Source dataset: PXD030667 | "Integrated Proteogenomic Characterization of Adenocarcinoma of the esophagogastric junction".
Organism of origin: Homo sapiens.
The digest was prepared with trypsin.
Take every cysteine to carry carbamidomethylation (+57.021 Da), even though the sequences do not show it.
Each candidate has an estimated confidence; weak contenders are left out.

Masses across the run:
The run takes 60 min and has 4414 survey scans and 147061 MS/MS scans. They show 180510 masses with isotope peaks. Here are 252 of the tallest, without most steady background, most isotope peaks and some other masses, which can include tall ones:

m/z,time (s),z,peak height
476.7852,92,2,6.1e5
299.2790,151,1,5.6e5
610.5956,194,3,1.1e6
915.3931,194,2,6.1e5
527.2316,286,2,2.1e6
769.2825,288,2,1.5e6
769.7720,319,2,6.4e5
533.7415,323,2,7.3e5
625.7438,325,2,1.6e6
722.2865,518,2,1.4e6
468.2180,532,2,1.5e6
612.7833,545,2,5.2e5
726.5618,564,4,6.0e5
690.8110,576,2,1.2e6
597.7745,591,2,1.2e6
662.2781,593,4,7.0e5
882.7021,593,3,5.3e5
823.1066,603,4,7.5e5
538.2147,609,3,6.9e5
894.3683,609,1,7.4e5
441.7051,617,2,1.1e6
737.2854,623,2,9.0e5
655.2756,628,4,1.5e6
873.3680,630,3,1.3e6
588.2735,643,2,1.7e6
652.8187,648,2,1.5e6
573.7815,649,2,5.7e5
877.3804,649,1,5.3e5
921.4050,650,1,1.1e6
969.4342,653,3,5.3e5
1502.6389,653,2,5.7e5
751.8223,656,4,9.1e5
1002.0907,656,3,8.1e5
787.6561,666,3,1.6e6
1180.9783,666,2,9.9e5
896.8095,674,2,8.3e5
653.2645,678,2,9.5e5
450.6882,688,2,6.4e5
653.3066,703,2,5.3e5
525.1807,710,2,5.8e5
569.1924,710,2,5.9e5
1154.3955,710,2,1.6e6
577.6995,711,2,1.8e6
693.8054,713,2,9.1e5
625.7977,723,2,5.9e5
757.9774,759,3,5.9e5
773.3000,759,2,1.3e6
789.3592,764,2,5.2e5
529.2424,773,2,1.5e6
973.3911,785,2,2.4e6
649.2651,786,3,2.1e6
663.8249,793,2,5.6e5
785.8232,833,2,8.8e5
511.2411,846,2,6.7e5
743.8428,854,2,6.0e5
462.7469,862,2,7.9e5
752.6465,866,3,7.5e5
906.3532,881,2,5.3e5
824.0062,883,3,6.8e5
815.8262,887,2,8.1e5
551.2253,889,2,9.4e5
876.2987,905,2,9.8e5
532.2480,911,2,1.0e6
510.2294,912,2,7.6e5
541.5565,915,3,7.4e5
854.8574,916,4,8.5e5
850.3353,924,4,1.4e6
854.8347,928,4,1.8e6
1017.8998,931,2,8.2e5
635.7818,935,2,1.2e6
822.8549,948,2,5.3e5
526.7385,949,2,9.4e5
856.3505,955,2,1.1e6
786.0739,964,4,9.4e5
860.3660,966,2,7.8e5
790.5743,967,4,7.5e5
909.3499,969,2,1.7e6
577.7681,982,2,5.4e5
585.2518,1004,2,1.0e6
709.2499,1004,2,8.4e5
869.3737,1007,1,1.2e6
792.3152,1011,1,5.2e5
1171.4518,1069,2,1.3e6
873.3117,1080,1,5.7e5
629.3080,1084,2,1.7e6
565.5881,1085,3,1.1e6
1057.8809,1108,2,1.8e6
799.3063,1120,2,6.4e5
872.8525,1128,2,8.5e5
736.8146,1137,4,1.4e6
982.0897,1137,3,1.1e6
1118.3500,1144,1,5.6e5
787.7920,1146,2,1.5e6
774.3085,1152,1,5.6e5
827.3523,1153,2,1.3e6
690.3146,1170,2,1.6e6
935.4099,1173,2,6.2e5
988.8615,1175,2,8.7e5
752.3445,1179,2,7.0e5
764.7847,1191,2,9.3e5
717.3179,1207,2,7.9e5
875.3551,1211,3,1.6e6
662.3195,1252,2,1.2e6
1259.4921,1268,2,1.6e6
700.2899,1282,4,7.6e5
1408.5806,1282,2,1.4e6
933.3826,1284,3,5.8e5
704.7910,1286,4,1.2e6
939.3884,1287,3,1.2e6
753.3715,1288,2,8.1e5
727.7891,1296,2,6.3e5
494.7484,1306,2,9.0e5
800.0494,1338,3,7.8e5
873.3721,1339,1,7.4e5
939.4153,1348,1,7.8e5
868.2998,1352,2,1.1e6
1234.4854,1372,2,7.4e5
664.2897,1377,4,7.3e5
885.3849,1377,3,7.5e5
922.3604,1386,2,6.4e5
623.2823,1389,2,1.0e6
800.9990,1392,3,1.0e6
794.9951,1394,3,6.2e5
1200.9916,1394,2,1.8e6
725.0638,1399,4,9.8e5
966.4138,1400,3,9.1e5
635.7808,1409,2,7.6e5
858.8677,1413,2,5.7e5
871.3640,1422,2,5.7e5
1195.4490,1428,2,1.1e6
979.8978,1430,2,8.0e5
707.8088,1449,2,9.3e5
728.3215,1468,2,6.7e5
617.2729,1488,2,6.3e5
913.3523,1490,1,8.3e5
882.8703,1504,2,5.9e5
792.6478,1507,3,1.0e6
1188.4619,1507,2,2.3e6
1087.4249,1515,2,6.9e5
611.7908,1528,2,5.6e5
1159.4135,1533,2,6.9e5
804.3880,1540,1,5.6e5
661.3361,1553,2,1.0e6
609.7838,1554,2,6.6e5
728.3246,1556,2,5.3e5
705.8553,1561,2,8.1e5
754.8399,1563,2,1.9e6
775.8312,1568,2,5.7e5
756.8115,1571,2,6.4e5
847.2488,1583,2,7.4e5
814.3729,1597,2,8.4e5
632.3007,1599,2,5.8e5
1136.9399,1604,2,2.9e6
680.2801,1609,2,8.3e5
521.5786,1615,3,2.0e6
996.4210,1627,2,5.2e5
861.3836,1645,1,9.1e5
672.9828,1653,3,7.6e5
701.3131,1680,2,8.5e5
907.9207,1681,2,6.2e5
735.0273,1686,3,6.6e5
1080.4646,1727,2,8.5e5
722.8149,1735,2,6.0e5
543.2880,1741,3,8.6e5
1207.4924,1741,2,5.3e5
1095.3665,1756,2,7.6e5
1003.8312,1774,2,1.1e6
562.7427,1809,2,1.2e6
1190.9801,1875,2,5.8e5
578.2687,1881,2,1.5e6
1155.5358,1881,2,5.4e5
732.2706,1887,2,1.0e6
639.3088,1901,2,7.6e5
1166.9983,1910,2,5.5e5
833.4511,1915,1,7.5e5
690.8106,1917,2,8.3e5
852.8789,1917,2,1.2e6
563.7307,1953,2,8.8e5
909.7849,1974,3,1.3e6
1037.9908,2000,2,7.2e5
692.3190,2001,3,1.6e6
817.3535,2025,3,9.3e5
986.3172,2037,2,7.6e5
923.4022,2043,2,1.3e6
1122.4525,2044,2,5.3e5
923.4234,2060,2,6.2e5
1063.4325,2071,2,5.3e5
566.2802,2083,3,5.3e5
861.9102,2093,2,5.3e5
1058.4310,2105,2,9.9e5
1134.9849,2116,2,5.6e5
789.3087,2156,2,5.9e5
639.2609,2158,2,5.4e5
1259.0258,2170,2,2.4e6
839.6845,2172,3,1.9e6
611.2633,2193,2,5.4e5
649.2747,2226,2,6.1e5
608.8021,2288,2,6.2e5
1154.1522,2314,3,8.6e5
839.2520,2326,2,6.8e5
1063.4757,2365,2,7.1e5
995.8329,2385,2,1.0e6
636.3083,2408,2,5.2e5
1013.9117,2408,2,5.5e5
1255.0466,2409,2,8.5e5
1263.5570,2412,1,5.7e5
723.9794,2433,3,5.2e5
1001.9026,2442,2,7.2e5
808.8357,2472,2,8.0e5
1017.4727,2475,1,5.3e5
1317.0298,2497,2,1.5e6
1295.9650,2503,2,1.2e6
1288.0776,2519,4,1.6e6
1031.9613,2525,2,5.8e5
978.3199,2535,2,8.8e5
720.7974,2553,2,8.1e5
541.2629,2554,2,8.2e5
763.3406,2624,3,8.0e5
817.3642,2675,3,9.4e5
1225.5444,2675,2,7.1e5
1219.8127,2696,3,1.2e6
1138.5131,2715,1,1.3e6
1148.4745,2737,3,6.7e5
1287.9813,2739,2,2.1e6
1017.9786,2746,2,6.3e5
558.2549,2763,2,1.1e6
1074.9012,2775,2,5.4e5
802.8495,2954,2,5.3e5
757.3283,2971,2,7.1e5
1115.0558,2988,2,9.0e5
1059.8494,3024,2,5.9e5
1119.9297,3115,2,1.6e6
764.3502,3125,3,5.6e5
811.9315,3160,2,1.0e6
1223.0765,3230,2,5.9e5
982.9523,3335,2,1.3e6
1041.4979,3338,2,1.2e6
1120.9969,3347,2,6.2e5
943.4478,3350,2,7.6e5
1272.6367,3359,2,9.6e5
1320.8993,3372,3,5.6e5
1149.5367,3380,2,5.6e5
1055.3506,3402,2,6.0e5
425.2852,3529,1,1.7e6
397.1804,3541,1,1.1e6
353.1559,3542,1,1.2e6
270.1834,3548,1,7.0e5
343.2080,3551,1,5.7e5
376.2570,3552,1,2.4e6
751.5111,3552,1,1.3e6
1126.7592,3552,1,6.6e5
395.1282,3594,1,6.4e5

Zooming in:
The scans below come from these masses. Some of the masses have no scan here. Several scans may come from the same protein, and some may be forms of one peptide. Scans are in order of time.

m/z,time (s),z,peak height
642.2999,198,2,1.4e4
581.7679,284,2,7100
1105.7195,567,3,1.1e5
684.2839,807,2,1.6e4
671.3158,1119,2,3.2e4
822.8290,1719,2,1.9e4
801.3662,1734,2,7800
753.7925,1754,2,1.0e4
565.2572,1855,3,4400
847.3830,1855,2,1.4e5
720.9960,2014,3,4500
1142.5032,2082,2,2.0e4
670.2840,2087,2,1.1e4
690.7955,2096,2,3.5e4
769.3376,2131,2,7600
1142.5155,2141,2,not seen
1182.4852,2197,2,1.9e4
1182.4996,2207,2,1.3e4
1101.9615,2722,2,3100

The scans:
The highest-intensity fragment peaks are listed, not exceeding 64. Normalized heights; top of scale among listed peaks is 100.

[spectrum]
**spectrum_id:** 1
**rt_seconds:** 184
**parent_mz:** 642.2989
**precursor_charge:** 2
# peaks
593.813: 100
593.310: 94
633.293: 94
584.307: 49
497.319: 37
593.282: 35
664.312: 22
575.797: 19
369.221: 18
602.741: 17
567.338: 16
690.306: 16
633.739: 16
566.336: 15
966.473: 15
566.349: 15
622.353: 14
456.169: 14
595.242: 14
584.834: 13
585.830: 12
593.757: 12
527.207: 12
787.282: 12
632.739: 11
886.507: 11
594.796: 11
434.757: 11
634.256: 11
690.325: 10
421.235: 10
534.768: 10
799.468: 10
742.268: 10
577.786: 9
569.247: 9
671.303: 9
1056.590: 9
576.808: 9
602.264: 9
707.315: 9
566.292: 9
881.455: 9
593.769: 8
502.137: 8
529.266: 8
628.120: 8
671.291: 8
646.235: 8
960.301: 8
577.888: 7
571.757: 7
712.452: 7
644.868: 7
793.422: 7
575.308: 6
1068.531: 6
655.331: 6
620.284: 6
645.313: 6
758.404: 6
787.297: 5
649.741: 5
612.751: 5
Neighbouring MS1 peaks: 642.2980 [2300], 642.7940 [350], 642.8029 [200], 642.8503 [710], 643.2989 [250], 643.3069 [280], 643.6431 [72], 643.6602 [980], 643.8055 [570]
Best candidate: ESTSSKS[Phospho]PPRK 95%
Fragment annotation:
434.757	y8-H3PO4(2+)
497.319	y4
566.336	y5-H3PO4
569.247	b10(2+)
577.786	y10(2+)
593.310	precursor-H3PO4(2+)
593.813	precursor-H3PO4(2+) M+1
620.284	b6
633.293	precursor-H2O(2+)
664.312	y5
787.282	b7
966.473	y8

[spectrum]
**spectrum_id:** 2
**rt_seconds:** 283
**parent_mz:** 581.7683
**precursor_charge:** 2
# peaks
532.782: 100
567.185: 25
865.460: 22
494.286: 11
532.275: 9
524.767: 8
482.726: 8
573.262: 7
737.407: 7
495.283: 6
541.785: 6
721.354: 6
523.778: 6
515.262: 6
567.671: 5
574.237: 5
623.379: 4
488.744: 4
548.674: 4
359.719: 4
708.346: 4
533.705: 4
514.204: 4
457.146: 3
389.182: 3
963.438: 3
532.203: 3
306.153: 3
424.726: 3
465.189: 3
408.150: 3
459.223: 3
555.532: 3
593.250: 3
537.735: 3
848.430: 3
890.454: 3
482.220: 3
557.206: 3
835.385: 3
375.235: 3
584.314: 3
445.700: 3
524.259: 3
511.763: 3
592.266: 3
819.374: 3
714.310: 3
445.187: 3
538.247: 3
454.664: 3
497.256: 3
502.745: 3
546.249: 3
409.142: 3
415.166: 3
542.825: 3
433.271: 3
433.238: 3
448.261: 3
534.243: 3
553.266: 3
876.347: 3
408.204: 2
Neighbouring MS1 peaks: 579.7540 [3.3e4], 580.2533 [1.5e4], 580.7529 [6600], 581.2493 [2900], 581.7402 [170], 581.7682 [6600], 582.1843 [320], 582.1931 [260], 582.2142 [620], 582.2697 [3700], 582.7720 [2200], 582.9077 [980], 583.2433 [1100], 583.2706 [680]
Best candidate: AQQDKHS[Phospho]LR 99%
Fragment annotation:
389.182	b7-H3PO4(2+)
433.238	y7-H3PO4(2+)
482.220	y7(2+)
494.286	y4-H3PO4
497.256	y8-H3PO4(2+)
532.782	precursor-H3PO4(2+)
537.735	y8-NH3(2+)
546.249	y8(2+)
553.266	b5-H2O
573.262	precursor-NH3(2+)
592.266	y4
708.346	b6
737.407	y6-H3PO4
835.385	y6
865.460	y7-H3PO4
890.454	b8-H3PO4
963.438	y7

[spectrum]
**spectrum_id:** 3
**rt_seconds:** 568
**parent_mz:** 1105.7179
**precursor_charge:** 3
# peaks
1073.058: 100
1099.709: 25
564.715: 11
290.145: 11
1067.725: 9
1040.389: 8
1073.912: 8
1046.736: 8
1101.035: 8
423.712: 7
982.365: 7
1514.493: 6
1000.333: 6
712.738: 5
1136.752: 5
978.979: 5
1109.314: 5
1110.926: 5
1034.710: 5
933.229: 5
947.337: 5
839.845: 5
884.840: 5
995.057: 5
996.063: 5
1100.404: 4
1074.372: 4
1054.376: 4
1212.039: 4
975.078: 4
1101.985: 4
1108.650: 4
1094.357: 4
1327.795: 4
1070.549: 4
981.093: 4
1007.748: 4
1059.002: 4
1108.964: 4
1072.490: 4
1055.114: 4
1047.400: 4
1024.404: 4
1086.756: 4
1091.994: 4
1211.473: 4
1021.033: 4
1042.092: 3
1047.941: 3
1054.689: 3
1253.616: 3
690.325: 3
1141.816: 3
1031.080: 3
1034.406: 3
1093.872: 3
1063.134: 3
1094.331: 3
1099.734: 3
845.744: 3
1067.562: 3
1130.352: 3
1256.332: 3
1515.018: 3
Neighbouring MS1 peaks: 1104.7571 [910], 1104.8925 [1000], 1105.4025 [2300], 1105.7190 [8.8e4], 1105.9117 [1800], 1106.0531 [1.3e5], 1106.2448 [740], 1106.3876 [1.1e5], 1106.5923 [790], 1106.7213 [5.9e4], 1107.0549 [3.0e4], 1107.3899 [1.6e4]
Best candidate: no confident match

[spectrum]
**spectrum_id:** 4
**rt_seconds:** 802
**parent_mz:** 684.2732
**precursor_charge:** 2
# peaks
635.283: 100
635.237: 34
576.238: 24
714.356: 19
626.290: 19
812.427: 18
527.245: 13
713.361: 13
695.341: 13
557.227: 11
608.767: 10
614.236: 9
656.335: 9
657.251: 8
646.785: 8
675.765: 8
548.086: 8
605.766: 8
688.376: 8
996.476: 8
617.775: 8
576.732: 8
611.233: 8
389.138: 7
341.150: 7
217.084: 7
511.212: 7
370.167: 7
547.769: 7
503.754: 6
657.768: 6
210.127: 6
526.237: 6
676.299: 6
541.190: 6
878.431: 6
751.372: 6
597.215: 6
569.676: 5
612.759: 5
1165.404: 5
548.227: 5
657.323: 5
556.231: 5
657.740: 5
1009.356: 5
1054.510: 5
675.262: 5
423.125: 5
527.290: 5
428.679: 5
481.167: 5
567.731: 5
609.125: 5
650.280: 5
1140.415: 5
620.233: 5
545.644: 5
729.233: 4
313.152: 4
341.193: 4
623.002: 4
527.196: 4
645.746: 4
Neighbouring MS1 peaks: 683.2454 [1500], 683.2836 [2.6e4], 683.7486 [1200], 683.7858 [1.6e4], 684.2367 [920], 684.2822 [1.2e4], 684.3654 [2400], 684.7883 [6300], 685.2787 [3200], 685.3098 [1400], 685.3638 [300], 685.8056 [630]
Best candidate: SEGDS[Phospho]VGESVHGK 90%
Fragment annotation:
217.084	b2
341.193	y3
527.245	y11-H3PO4(2+)
527.290	y5
557.227	b6-H3PO4
567.731	y11-NH3(2+)
576.238	y11(2+)
611.233	b12(2+)
614.236	b7-H3PO4
635.283	precursor-H3PO4(2+)
656.335	y6
675.262	precursor-H2O(2+)
675.765	precursor-NH3(2+)
695.341	y7-H2O
713.361	y7
812.427	y8
996.476	y10-H3PO4
1009.356	b10-H2O

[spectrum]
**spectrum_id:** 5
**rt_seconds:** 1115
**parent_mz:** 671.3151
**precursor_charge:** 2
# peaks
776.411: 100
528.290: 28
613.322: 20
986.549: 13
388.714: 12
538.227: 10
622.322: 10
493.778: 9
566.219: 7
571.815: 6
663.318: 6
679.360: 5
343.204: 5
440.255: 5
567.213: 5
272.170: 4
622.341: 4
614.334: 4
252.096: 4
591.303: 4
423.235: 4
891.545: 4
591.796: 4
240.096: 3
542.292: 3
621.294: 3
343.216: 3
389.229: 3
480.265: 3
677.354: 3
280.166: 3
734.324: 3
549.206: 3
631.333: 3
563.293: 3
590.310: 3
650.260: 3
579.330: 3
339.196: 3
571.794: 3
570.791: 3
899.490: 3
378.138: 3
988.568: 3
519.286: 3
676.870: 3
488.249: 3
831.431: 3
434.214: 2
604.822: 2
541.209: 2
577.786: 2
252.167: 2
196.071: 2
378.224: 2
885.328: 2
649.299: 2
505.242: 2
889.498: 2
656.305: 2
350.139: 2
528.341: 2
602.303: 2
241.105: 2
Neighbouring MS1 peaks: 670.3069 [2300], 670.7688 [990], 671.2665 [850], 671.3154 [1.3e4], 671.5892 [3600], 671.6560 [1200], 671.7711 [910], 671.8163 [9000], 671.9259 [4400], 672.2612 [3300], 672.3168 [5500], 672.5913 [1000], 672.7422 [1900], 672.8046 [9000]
Best candidate: TSS[Phospho]PIPAQHAPR 95%
Fragment annotation:
272.170	y2
343.204	y3
378.138	int. S[Phospho]PI
388.714	y7(2+)
434.214	int. PAQH
480.265	y4
493.778	y9(2+)
528.290	y10-H3PO4(2+)
538.227	a5
566.219	b5
602.303	int. PAQHAP
622.322	precursor-H3PO4(2+)
679.360	y6
776.411	y7
889.498	y8
986.549	y9

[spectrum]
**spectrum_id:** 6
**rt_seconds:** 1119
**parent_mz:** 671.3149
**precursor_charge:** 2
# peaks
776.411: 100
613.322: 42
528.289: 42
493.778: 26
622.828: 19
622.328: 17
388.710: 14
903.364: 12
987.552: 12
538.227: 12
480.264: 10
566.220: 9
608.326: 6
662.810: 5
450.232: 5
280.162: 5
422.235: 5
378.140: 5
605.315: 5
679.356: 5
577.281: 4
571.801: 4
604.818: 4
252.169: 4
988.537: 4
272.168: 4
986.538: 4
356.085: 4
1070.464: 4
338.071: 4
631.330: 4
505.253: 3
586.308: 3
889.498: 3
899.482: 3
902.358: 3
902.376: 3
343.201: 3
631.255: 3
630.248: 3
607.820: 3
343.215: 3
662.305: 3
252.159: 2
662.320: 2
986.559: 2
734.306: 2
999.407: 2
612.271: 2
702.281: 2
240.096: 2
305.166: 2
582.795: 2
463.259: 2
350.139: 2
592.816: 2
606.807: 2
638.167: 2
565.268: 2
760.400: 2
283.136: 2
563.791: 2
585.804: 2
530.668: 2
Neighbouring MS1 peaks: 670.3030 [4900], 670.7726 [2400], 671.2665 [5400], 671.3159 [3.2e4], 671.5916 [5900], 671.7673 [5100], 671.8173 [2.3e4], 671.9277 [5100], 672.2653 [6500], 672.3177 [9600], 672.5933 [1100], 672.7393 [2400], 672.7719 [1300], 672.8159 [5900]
The same precursor as scan 5 and at about the same time. Recurring here: scan 5's y2, y4, y6, y7, y7(2+), y8, y9 and y9(2+).
Best candidate: TSS[Phospho]PIPAQHAPR 99%
Fragment annotation:
272.168	y2
338.071	b3-H2O
343.215	y3
356.085	b3
378.140	int. S[Phospho]PI
388.710	y7(2+)
480.264	y4
493.778	y9(2+)
505.253	int. PAQHA
528.289	y10-H3PO4(2+)
538.227	a5
566.220	b5
571.801	y11-H3PO4(2+)
577.281	y10(2+)
608.326	y5
612.271	y11-NH3(2+)
622.328	precursor-H3PO4(2+)
622.828	precursor-H3PO4(2+) M+1
662.320	precursor-H2O(2+)
662.810	precursor-NH3(2+)
679.356	y6
734.306	b7
776.411	y7
889.498	y8
986.559	y9
1070.464	b10

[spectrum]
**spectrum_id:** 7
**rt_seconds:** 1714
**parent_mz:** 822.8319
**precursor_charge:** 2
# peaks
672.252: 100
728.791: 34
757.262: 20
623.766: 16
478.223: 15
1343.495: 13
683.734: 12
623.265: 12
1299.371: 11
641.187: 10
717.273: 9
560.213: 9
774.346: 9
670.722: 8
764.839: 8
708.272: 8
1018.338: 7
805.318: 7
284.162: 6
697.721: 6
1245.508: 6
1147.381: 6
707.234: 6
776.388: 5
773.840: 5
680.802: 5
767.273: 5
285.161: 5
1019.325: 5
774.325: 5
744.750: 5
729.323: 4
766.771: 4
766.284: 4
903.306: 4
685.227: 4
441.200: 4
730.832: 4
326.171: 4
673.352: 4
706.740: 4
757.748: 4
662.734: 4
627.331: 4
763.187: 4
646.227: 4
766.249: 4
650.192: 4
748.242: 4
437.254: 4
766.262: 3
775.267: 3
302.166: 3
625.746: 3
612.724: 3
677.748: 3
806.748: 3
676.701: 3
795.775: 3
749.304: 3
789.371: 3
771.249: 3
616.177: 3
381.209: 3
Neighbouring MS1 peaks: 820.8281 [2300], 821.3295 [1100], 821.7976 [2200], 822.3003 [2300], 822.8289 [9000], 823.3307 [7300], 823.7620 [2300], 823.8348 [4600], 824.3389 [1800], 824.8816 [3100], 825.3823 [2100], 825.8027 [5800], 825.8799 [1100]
Best candidate: STLPVEDEES[Phospho]SESR 85%
Fragment annotation:
284.162	b3-H2O
302.166	b3
326.171	int. PVE
381.209	b4-H2O
441.200	int. PVED
478.223	y4
623.265	y11-H3PO4(2+)
623.766	y11-H3PO4(2+) M+1
627.331	b6
672.252	y11(2+)
728.791	y12(2+)
773.840	precursor-H3PO4(2+)
774.346	precursor-H3PO4(2+) M+1
805.318	y7-H3PO4
903.306	y7
1018.338	y8
1147.381	y9
1245.508	y11-H3PO4
1343.495	y11

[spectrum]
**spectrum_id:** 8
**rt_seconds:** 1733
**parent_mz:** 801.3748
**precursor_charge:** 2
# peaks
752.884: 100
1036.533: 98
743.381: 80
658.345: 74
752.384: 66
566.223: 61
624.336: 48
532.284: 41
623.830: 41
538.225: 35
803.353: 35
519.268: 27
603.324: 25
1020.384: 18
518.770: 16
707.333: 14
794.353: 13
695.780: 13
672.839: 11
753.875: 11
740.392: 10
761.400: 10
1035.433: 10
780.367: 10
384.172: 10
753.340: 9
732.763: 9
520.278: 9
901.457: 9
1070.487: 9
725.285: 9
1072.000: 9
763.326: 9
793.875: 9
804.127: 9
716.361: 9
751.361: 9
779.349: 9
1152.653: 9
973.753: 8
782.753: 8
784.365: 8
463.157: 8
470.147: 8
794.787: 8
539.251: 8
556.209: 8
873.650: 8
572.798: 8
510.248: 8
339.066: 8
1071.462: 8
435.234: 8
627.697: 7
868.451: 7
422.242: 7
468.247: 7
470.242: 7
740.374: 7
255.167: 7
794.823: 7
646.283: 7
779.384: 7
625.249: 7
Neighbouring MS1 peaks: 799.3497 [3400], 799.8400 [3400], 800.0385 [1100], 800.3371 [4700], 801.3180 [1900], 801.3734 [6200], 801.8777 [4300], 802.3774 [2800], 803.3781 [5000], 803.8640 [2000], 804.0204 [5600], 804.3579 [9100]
Against scan 5, the neutral mass is about 260.12 Da heavier. Recurring here: that scan's b5. Moved by the same mass, divided by the ion's charge: that scan's y2 to 532.284 (y4 here), y3 to 603.324 (y5 here), y4 to 740.392 (y6 here), y7 to 1036.533 (y9 here), y7(2+) to 518.770 (y9(2+) here).
Best candidate: TSS[Phospho]PIPAQHAPRPY 98%
Fragment annotation:
435.234	y3
468.247	b5-H3PO4
470.242	y8(2+)
510.248	y9-NH3(2+)
518.770	y9(2+)
532.284	y4
538.225	a5
566.223	b5
603.324	y5
623.830	y11(2+)
624.336	y11(2+) M+1
658.345	y12-H3PO4(2+)
707.333	y12(2+)
740.392	y6
752.384	precursor-H3PO4(2+)
752.884	precursor-H3PO4(2+) M+1
868.451	y7
901.457	b9-H3PO4
1036.533	y9
1070.487	b10

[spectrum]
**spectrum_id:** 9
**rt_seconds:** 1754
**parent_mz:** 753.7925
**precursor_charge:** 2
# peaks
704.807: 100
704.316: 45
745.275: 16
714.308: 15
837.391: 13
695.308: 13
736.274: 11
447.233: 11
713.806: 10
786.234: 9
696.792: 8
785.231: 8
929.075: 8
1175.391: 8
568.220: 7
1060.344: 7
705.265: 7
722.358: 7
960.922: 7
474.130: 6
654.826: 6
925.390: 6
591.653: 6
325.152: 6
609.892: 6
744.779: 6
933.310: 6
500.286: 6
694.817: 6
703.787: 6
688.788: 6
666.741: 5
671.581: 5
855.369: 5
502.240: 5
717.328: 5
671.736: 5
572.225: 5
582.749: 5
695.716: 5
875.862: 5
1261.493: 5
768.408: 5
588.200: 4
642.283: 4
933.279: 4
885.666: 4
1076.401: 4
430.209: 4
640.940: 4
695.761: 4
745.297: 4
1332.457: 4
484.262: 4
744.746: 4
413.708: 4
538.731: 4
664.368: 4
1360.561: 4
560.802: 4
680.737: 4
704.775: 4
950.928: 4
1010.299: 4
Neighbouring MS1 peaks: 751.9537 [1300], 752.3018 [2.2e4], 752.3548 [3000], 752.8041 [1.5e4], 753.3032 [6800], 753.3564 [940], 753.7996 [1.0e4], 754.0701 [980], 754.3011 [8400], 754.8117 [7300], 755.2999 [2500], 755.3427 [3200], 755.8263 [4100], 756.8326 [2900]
Best candidate: GRS[Phospho]CEDFQNWK 99%
Fragment annotation:
430.209	y3-NH3
447.233	y3
572.225	b5-H3PO4
671.736	b10-H2O(2+)
680.737	b10(2+)
704.807	precursor-H3PO4(2+)
722.358	y5
744.779	precursor-H2O(2+)
745.275	precursor-NH3(2+)
785.231	b6
837.391	y6
1060.344	b8
1076.401	b9-H3PO4

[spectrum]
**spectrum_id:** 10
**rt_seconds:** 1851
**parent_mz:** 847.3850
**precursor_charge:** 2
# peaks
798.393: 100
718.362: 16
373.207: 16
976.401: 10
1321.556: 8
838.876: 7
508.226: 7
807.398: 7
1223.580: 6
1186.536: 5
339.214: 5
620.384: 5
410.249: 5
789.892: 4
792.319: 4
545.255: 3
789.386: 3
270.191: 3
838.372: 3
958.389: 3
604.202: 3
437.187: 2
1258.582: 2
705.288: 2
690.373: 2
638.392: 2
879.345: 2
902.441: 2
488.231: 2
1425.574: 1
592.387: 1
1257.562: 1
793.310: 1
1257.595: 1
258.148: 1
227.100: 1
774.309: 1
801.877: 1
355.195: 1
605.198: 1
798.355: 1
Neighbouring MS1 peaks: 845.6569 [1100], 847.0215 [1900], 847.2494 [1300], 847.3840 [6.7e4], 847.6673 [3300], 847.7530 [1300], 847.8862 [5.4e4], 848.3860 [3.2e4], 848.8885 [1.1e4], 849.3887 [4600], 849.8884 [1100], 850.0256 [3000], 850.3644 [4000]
Best candidate: RLS[Phospho]APLPSSCGDPEK 99%
Fragment annotation:
227.100	int. PE
270.191	b2
339.214	b3-H3PO4
355.195	y3-H2O
373.207	y3
410.249	b4-H3PO4
437.187	b3
488.231	y4
508.226	b4
545.255	y5
604.202	int. PSSCGD
620.384	b6-H3PO4
705.288	y6
718.362	b6
774.309	y7-H2O
792.319	y7
798.393	precursor-H3PO4(2+)
838.372	precursor-H2O(2+)
838.876	precursor-NH3(2+)
879.345	y8
902.441	b8
958.389	y9-H2O
976.401	y9
1186.536	y11
1223.580	b12-H3PO4
1257.562	y12
1321.556	b12

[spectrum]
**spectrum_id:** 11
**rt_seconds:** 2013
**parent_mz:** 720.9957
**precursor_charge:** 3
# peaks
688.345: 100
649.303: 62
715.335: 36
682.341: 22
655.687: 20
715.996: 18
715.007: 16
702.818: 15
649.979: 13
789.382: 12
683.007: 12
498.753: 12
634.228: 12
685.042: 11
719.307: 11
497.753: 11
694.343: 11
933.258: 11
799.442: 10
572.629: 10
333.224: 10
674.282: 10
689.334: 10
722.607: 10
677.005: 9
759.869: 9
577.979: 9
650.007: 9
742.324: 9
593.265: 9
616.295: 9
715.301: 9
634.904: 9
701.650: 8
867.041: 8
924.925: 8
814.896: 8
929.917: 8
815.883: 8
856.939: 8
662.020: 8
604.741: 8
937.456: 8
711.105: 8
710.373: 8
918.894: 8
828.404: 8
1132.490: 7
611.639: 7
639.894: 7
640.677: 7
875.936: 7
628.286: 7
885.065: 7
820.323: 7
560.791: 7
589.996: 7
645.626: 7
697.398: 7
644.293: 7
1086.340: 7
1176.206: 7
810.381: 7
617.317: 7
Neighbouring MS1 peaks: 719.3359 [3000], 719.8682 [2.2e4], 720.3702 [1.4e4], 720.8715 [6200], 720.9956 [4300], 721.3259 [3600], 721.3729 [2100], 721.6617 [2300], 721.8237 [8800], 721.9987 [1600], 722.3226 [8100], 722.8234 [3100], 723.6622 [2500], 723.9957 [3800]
Best candidate: GGTPGHHLLPLRS[Phospho]SSS[Phospho]LER 15%; alternatively GGTPGHHLLPLRSSS[Phospho]S[Phospho]LER 15%; alternatively GGTPGHHLLPLRSS[Phospho]SS[Phospho]LER 10%
Positional isomers that this scan does not fully resolve.
Fragment annotation, taking the likeliest candidate:
616.295	a7
644.293	b7
649.303	y16(3+)
688.345	precursor-H3PO4(3+)
702.818	y11(2+)
710.373	y12-H3PO4(2+)
715.007	precursor-H2O(3+)
715.335	precursor-NH3(3+)
789.382	b15(2+)
875.936	y15-H3PO4(2+)
924.925	y15(2+)

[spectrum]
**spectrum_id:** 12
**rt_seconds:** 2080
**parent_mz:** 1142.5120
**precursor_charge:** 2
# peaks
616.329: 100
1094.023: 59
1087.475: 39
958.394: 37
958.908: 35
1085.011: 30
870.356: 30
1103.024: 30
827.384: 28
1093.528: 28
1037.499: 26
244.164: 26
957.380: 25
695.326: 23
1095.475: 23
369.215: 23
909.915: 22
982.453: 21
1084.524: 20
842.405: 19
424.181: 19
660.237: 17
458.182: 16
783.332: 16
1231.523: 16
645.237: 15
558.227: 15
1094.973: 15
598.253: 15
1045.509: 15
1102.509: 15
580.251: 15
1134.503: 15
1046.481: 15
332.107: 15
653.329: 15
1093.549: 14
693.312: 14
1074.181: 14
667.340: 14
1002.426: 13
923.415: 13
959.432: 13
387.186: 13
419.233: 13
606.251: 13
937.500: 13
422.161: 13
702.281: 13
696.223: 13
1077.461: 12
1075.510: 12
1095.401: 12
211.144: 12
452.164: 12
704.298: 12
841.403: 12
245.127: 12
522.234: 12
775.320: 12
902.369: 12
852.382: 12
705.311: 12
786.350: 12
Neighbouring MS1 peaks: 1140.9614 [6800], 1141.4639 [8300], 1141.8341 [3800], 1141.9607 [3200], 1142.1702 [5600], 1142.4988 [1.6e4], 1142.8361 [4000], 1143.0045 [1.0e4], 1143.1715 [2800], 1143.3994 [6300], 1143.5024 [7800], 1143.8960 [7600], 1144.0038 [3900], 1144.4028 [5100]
Best candidate: LPASPSGSEDLSSVSSS[Phospho]PTSSPK 75%; alternatively LPASPSGSEDLSSVSS[Phospho]SPTSSPK 5%; alternatively LPASPSGSEDLSSVSSSPTSS[Phospho]PK 5%
Positional isomers that this scan does not fully resolve.
Fragment annotation, taking the likeliest candidate:
211.144	b2
244.164	y2
332.107	int. SED
369.215	b4
616.329	y6
783.332	y7
870.356	y8
923.415	b10-H2O
957.380	y9
958.394	y19(2+)
1045.509	y11-H3PO4
1077.461	y22-NH3(2+)
1093.528	precursor-H3PO4(2+)
1094.023	precursor-H3PO4(2+) M+1

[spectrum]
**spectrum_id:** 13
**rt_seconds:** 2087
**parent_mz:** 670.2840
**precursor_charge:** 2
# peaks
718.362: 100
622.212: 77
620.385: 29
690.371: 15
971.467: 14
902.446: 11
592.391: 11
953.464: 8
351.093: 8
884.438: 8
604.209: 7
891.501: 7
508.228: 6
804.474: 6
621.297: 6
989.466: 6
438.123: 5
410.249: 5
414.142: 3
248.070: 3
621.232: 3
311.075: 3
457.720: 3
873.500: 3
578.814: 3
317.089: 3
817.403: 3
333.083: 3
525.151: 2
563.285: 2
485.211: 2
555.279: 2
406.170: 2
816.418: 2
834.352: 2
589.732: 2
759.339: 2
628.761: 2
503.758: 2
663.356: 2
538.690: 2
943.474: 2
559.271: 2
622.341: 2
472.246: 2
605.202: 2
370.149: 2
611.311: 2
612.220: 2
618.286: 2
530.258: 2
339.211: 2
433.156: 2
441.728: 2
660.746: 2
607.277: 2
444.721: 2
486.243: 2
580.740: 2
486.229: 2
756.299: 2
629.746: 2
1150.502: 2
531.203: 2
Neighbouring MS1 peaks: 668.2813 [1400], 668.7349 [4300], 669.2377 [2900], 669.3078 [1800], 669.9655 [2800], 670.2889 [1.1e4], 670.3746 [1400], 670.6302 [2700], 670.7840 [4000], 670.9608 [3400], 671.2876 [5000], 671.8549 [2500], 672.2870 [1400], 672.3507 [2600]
Against scan 10, this peptide measures about 354.20 Da lighter. Shared peaks include scan 10's b4, b6 and b8. Shifted by that mass: scan 10's y6 to 351.093 (y3 here), y7 to 438.123 (y4 here), y8 to 525.151 (y5 here), y9 to 622.212 (y6 here).
Best candidate: RLS[Phospho]APLPSSCGD 99%
Fragment annotation:
248.070	int. SC
333.083	y3-H2O
339.211	b3-H3PO4
351.093	y3
410.249	b4-H3PO4
438.123	y4
486.243	b9-H2O(2+)
508.228	b4
525.151	y5
604.209	y6-H2O
620.385	b6-H3PO4
621.297	precursor-H3PO4(2+)
622.212	y6
718.362	b6
804.474	b8-H3PO4
884.438	b8-H2O
891.501	b9-H3PO4
902.446	b8
971.467	b9-H2O
989.466	b9

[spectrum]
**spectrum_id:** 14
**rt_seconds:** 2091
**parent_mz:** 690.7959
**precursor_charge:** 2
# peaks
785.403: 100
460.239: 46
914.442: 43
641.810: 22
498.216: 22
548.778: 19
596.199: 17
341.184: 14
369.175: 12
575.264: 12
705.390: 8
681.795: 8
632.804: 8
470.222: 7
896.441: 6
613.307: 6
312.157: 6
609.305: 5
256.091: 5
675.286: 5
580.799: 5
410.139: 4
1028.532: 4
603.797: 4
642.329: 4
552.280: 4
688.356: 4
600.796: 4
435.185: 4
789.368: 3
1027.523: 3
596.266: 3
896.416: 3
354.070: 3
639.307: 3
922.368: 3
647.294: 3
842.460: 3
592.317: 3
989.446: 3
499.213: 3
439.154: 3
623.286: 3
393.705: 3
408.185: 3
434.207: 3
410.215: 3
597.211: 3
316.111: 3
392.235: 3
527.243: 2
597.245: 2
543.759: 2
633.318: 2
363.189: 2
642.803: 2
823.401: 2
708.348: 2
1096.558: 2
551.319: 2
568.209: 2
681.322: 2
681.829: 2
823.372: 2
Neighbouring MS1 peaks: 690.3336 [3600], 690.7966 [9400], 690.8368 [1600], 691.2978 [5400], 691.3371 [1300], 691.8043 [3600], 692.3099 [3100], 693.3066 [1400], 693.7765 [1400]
Best candidate: GES[Phospho]IEPLDPSEK 99%
Fragment annotation:
256.091	b3-H3PO4
354.070	b3
363.189	y3
369.175	b4-H3PO4
460.239	y4
498.216	b5-H3PO4
548.778	y10-H3PO4(2+)
575.264	y5
596.199	b5
613.307	y11-H3PO4(2+)
641.810	precursor-H3PO4(2+)
681.795	precursor-H2O(2+)
688.356	y6
708.348	b7-H3PO4
785.403	y7
823.372	b8-H3PO4
896.441	y8-H2O
914.442	y8
1027.523	y9
1028.532	y9 M+1
1096.558	y10-H3PO4

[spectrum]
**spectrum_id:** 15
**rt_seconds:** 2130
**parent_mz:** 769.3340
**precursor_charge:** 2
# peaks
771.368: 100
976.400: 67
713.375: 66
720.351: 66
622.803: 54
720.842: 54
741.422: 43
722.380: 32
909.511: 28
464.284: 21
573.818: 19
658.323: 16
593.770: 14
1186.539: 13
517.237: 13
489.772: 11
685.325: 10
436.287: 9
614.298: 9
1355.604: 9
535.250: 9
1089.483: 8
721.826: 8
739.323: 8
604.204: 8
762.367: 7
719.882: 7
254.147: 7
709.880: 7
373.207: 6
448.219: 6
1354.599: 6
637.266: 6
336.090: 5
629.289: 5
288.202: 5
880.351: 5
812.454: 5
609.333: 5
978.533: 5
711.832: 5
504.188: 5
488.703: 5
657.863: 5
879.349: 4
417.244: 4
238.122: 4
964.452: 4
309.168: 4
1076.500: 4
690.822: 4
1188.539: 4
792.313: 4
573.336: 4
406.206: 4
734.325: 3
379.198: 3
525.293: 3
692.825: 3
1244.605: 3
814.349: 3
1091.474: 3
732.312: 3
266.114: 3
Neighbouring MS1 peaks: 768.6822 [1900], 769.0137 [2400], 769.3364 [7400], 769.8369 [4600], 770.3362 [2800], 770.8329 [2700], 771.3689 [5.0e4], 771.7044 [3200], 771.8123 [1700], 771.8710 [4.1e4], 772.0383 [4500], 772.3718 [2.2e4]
Against scan 10, this peptide measures about 156.10 Da lighter. Shared peaks include that scan's y3, y7, y8, y9 and y11.
Best candidate: LS[Phospho]APLPSSCGDPEK 99%
Fragment annotation:
254.147	b3-H3PO4
373.207	y3
464.284	b5-H3PO4
488.703	y9(2+)
593.770	y11(2+)
604.204	int. PSSCGD
629.289	y12(2+)
792.313	y7
879.349	y8
976.400	y9
1089.483	y10
1186.539	y11

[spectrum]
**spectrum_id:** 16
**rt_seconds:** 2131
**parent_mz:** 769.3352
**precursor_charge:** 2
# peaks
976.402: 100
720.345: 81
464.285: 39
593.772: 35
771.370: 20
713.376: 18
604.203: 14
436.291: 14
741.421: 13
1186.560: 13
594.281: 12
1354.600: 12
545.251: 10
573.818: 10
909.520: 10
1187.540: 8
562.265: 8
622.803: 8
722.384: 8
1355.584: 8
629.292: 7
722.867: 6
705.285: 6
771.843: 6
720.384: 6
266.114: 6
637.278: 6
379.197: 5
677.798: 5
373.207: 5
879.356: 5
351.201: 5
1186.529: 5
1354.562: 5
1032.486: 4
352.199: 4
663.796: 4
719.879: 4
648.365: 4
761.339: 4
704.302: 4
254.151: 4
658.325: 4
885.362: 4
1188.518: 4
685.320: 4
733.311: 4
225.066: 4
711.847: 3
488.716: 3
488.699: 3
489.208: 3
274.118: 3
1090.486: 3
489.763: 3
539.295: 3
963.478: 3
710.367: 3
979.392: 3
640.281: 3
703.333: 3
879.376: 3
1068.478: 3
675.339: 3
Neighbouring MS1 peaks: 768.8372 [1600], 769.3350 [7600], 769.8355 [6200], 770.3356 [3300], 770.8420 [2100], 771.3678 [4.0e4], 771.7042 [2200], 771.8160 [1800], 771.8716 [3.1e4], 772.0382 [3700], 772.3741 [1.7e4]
Same precursor as scan 15 and at about the same time. The peaks in common include scan 15's y3, y8, y9, y9(2+), y11, y11(2+) and y12(2+).
Best candidate: LS[Phospho]APLPSSCGDPEK 99%
Fragment annotation:
254.151	b3-H3PO4
351.201	b4-H3PO4
373.207	y3
464.285	b5-H3PO4
488.699	y9(2+)
545.251	y5
562.265	b5
593.772	y11(2+)
604.203	int. PSSCGD
629.292	y12(2+)
648.365	b7-H3PO4
663.796	y13-H3PO4(2+)
705.285	y6
720.345	precursor-H3PO4(2+)
879.356	y8
976.402	y9
1186.529	y11

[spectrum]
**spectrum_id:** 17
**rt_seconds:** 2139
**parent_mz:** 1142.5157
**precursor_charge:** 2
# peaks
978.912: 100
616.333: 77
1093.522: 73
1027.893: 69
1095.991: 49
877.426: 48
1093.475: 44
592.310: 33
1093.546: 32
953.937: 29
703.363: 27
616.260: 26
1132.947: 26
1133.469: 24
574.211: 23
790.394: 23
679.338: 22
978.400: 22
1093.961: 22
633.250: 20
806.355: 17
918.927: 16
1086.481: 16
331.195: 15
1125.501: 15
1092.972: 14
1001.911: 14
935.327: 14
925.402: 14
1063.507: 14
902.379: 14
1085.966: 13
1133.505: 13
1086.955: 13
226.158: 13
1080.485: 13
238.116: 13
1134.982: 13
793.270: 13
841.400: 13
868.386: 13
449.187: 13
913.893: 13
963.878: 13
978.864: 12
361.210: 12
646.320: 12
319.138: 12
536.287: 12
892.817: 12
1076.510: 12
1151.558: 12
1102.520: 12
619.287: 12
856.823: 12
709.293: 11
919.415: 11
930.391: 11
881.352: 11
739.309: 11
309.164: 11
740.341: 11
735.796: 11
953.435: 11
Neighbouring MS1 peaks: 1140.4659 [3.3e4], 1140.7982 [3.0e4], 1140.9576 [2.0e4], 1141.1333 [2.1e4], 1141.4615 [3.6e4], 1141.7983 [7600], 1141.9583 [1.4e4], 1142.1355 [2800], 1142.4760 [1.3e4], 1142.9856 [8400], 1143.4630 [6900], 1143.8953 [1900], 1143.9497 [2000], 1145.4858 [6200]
Best candidate: LPAS[Phospho]PSGSEDLSSVSSSPTSSPK 35%; alternatively LPASPSGSEDLS[Phospho]SVSSSPTSSPK 30%; alternatively LPASPSGSEDLSS[Phospho]VSSSPTSSPK 25%
Positional isomers that this scan does not fully resolve.
Fragment annotation, taking the likeliest candidate:
331.195	y3
449.187	b4
592.310	b7-H3PO4
616.333	y6
679.338	b8-H3PO4
703.363	y7
790.394	y8
877.426	y9
1001.911	y20(2+)
1063.507	y11
1085.966	y22(2+)
1093.522	precursor-H3PO4(2+)
1133.505	precursor-H2O(2+)

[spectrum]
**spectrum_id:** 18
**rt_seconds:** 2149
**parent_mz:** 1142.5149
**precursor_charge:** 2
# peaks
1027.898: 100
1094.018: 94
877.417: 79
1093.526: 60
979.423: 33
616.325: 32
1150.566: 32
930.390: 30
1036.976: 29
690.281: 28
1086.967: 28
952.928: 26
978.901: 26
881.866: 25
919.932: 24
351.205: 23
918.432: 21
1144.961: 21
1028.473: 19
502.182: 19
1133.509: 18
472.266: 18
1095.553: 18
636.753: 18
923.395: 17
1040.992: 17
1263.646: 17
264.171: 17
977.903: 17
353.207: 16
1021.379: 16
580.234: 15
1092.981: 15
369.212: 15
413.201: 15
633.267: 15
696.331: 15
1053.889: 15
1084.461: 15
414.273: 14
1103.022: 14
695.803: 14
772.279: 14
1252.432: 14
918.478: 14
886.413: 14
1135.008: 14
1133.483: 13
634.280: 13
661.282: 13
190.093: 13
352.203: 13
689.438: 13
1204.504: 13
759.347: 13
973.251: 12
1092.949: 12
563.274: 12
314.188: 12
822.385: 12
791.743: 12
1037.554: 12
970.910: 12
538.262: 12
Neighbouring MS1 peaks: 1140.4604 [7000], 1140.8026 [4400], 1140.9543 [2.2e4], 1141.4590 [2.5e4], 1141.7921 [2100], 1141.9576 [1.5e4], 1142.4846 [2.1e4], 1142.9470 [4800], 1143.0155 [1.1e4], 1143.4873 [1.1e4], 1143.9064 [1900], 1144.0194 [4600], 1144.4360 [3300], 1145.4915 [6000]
Best candidate: LPAS[Phospho]PSGSEDLSSVSSSPTSSPK 40%; alternatively LPASPSGS[Phospho]EDLSSVSSSPTSSPK 25%; alternatively LPASPS[Phospho]GSEDLSSVSSSPTSSPK 20%
Positional isomers that this scan does not fully resolve.
Fragment annotation, taking the likeliest candidate:
264.171	b3-H2O
351.205	b4-H3PO4
616.325	y6
633.267	b6
690.281	b7
877.417	y9
918.432	y19(2+)
923.395	b10-H3PO4
952.928	y20-H3PO4(2+)
1021.379	b10
1036.976	y22-H3PO4(2+)
1093.526	precursor-H3PO4(2+)
1094.018	precursor-H3PO4(2+) M+1
1133.509	precursor-H2O(2+)
1150.566	y12
1263.646	y13

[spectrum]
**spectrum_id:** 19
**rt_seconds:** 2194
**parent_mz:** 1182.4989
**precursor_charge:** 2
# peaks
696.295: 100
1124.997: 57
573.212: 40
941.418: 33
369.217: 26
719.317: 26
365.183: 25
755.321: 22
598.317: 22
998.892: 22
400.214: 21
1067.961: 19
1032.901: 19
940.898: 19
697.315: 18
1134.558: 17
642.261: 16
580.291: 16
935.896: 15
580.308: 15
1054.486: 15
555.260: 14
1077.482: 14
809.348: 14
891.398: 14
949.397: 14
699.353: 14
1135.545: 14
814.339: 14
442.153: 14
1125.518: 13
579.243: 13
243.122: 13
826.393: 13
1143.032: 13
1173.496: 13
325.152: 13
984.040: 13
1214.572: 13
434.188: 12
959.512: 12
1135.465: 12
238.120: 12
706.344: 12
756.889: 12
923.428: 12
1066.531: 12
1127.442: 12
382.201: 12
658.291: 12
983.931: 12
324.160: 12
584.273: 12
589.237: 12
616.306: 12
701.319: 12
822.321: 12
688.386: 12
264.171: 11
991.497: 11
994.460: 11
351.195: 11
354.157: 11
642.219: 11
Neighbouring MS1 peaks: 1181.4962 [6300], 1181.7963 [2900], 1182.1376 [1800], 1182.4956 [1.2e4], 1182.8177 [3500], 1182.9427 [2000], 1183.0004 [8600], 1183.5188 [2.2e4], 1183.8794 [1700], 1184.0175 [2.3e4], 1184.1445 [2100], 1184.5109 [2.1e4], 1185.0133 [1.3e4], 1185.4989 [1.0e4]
Best candidate: LPASPSGSEDLSSVSSS[Phospho]PTSS[Phospho]PK 20%; alternatively LPASPSGSEDLSS[Phospho]VSSSPTSS[Phospho]PK 15%; alternatively LPASPSGSEDLSSVS[Phospho]SSPTSS[Phospho]PK 15%; alternatively LPASPSGSEDLS[Phospho]SVSSSPTSS[Phospho]PK 10%
Positional isomers that this scan does not fully resolve.
Fragment annotation, taking the likeliest candidate:
264.171	b3-H2O
369.217	b4
400.214	y4-H3PO4
573.212	int. PSGSED
598.317	y6-H3PO4
696.295	y6
826.393	b9
941.418	b10
949.397	y19-H3PO4(2+)
1032.901	y20-H2O(2+)
1173.496	precursor-H2O(2+)

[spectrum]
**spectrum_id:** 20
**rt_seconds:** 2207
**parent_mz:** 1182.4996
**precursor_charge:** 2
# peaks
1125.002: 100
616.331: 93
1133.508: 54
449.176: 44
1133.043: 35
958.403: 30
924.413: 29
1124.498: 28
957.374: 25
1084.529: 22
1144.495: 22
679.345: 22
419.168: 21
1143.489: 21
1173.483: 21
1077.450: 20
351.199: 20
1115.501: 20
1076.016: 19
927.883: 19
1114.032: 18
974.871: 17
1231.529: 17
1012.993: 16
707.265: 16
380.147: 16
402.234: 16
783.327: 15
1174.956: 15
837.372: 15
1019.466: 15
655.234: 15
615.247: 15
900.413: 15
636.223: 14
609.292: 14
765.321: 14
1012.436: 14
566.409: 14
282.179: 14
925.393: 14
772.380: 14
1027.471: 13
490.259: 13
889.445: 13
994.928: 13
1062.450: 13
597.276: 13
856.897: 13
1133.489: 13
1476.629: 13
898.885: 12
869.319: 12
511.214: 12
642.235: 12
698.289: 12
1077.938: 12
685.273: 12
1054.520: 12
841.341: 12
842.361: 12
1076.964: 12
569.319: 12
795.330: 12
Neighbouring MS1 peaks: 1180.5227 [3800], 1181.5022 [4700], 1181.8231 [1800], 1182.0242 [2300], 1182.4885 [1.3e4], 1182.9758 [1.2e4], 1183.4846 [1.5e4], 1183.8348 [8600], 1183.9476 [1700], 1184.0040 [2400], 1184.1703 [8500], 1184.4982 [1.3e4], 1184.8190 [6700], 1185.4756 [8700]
Best candidate: LPAS[Phospho]PSGSEDLSSVSSS[Phospho]PTSSPK 75%
Fragment annotation:
282.179	b3
351.199	b4-H3PO4
449.176	b4
615.247	b6-H2O
616.331	y6
679.345	b8-H3PO4
765.321	y7-H2O
772.380	y8-H3PO4
783.327	y7
957.374	y9
958.403	y19(2+)
1076.964	y22-H3PO4(2+)
1133.508	precursor-H3PO4(2+)
1143.489	y11
1144.495	y11 M+1
1173.483	precursor-H2O(2+)
1476.629	b15-H2O

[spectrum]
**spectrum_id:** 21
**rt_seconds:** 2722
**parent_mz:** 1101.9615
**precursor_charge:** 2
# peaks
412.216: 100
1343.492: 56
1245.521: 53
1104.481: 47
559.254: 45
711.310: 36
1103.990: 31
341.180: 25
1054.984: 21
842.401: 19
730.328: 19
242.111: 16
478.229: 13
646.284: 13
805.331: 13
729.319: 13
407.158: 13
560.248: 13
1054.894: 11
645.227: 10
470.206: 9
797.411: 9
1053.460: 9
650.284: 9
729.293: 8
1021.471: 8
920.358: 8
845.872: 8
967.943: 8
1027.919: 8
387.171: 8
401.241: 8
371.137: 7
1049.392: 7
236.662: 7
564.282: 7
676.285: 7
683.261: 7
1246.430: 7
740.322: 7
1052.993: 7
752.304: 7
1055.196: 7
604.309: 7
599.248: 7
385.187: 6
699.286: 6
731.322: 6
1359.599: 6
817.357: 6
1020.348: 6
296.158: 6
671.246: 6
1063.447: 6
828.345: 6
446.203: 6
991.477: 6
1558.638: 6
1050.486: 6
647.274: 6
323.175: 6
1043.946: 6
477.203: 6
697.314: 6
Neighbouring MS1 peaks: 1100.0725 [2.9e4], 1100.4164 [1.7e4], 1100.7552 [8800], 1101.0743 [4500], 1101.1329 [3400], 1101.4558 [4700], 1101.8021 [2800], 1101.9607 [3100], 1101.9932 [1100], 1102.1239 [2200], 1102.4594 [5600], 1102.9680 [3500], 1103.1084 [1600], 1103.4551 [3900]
Best candidate: [Acetyl]-AQVAM[Oxidation]STLPVEDEES[Phospho]SESR 80%; alternatively [Acetyl]-AQVAM[Oxidation]STLPVEDEESSES[Phospho]R 10%; alternatively [Acetyl]-AQVAM[Oxidation]STLPVEDEESS[Phospho]ESR 5%
Positional isomers that this scan does not fully resolve.
Fragment annotation, taking the likeliest candidate:
242.111	b2
323.175	b3-H2O
341.180	b3
407.158	int. AM[Oxidation]ST
412.216	b4
446.203	int. QVAM[Oxidation]
478.229	y4
559.254	b5
645.227	y5
646.284	b6
676.285	y6-H3PO4
729.319	b7-H2O
730.328	y13-H3PO4(2+)
805.331	y7-H3PO4
842.401	b8-H2O
920.358	y8-H3PO4
1049.392	y9-H3PO4
1245.521	y11-H3PO4
1246.430	y10
1343.492	y11

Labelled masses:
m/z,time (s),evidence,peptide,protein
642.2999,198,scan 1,ESTSSKS[Phospho]PPRK,GTF2I
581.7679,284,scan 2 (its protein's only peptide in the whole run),AQQDKHS[Phospho]LR,SLC44A3 (rests on one peptide)
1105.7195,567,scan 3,unknown,-
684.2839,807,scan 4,SEGDS[Phospho]VGESVHGK,-
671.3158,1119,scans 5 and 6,TSS[Phospho]PIPAQHAPR,RNF31
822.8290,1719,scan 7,STLPVEDEES[Phospho]SESR,GTF2I
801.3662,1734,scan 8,TSS[Phospho]PIPAQHAPRPY,RNF31
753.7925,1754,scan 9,GRS[Phospho]CEDFQNWK,RNF31
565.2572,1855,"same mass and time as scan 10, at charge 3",RLS[Phospho]APLPSSCGDPEK,RNF31
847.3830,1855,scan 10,RLS[Phospho]APLPSSCGDPEK,RNF31
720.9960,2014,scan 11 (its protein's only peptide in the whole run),GGTPGHHLLPLRS[Phospho]SSS[Phospho]LER (only a guess),"S1PR2, if the peptide is right (rests on one peptide)"
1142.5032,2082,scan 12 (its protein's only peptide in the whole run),LPASPSGSEDLSSVSSS[Phospho]PTSSPK (site uncertain),KANSL3 (rests on one peptide)
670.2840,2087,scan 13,RLS[Phospho]APLPSSCGD,RNF31
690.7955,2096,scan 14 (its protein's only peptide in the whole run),GES[Phospho]IEPLDPSEK,ERBB3 (rests on one peptide)
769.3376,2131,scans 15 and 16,LS[Phospho]APLPSSCGDPEK,RNF31
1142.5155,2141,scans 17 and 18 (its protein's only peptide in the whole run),LPAS[Phospho]PSGSEDLSSVSSSPTSSPK (site uncertain),KANSL3 (rests on one peptide)
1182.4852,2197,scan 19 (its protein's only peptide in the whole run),LPASPSGSEDLSSVSSS[Phospho]PTSS[Phospho]PK (only a guess),"KANSL3, if the peptide is right (rests on one peptide)"
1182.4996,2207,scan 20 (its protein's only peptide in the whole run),LPAS[Phospho]PSGSEDLSSVSSS[Phospho]PTSSPK (uncertain),"KANSL3, if the peptide is right (rests on one peptide)"
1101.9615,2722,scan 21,[Acetyl]-AQVAM[Oxidation]STLPVEDEES[Phospho]SESR (site uncertain),GTF2I

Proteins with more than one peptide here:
- Scans 1, 7 and 21: 3 peptides of General transcription factor II-I (GTF2I, P78347). These scans cover residues 2-20 and 817-827 of its 998 residues.
- Scans 5, 6, 8, 9, 10, 13, 15 and 16: 6 peptides of E3 ubiquitin-protein ligase RNF31 (RNF31, Q96EP0). These scans cover residues 435-448, 464-478 and 838-848 of its 1072 residues.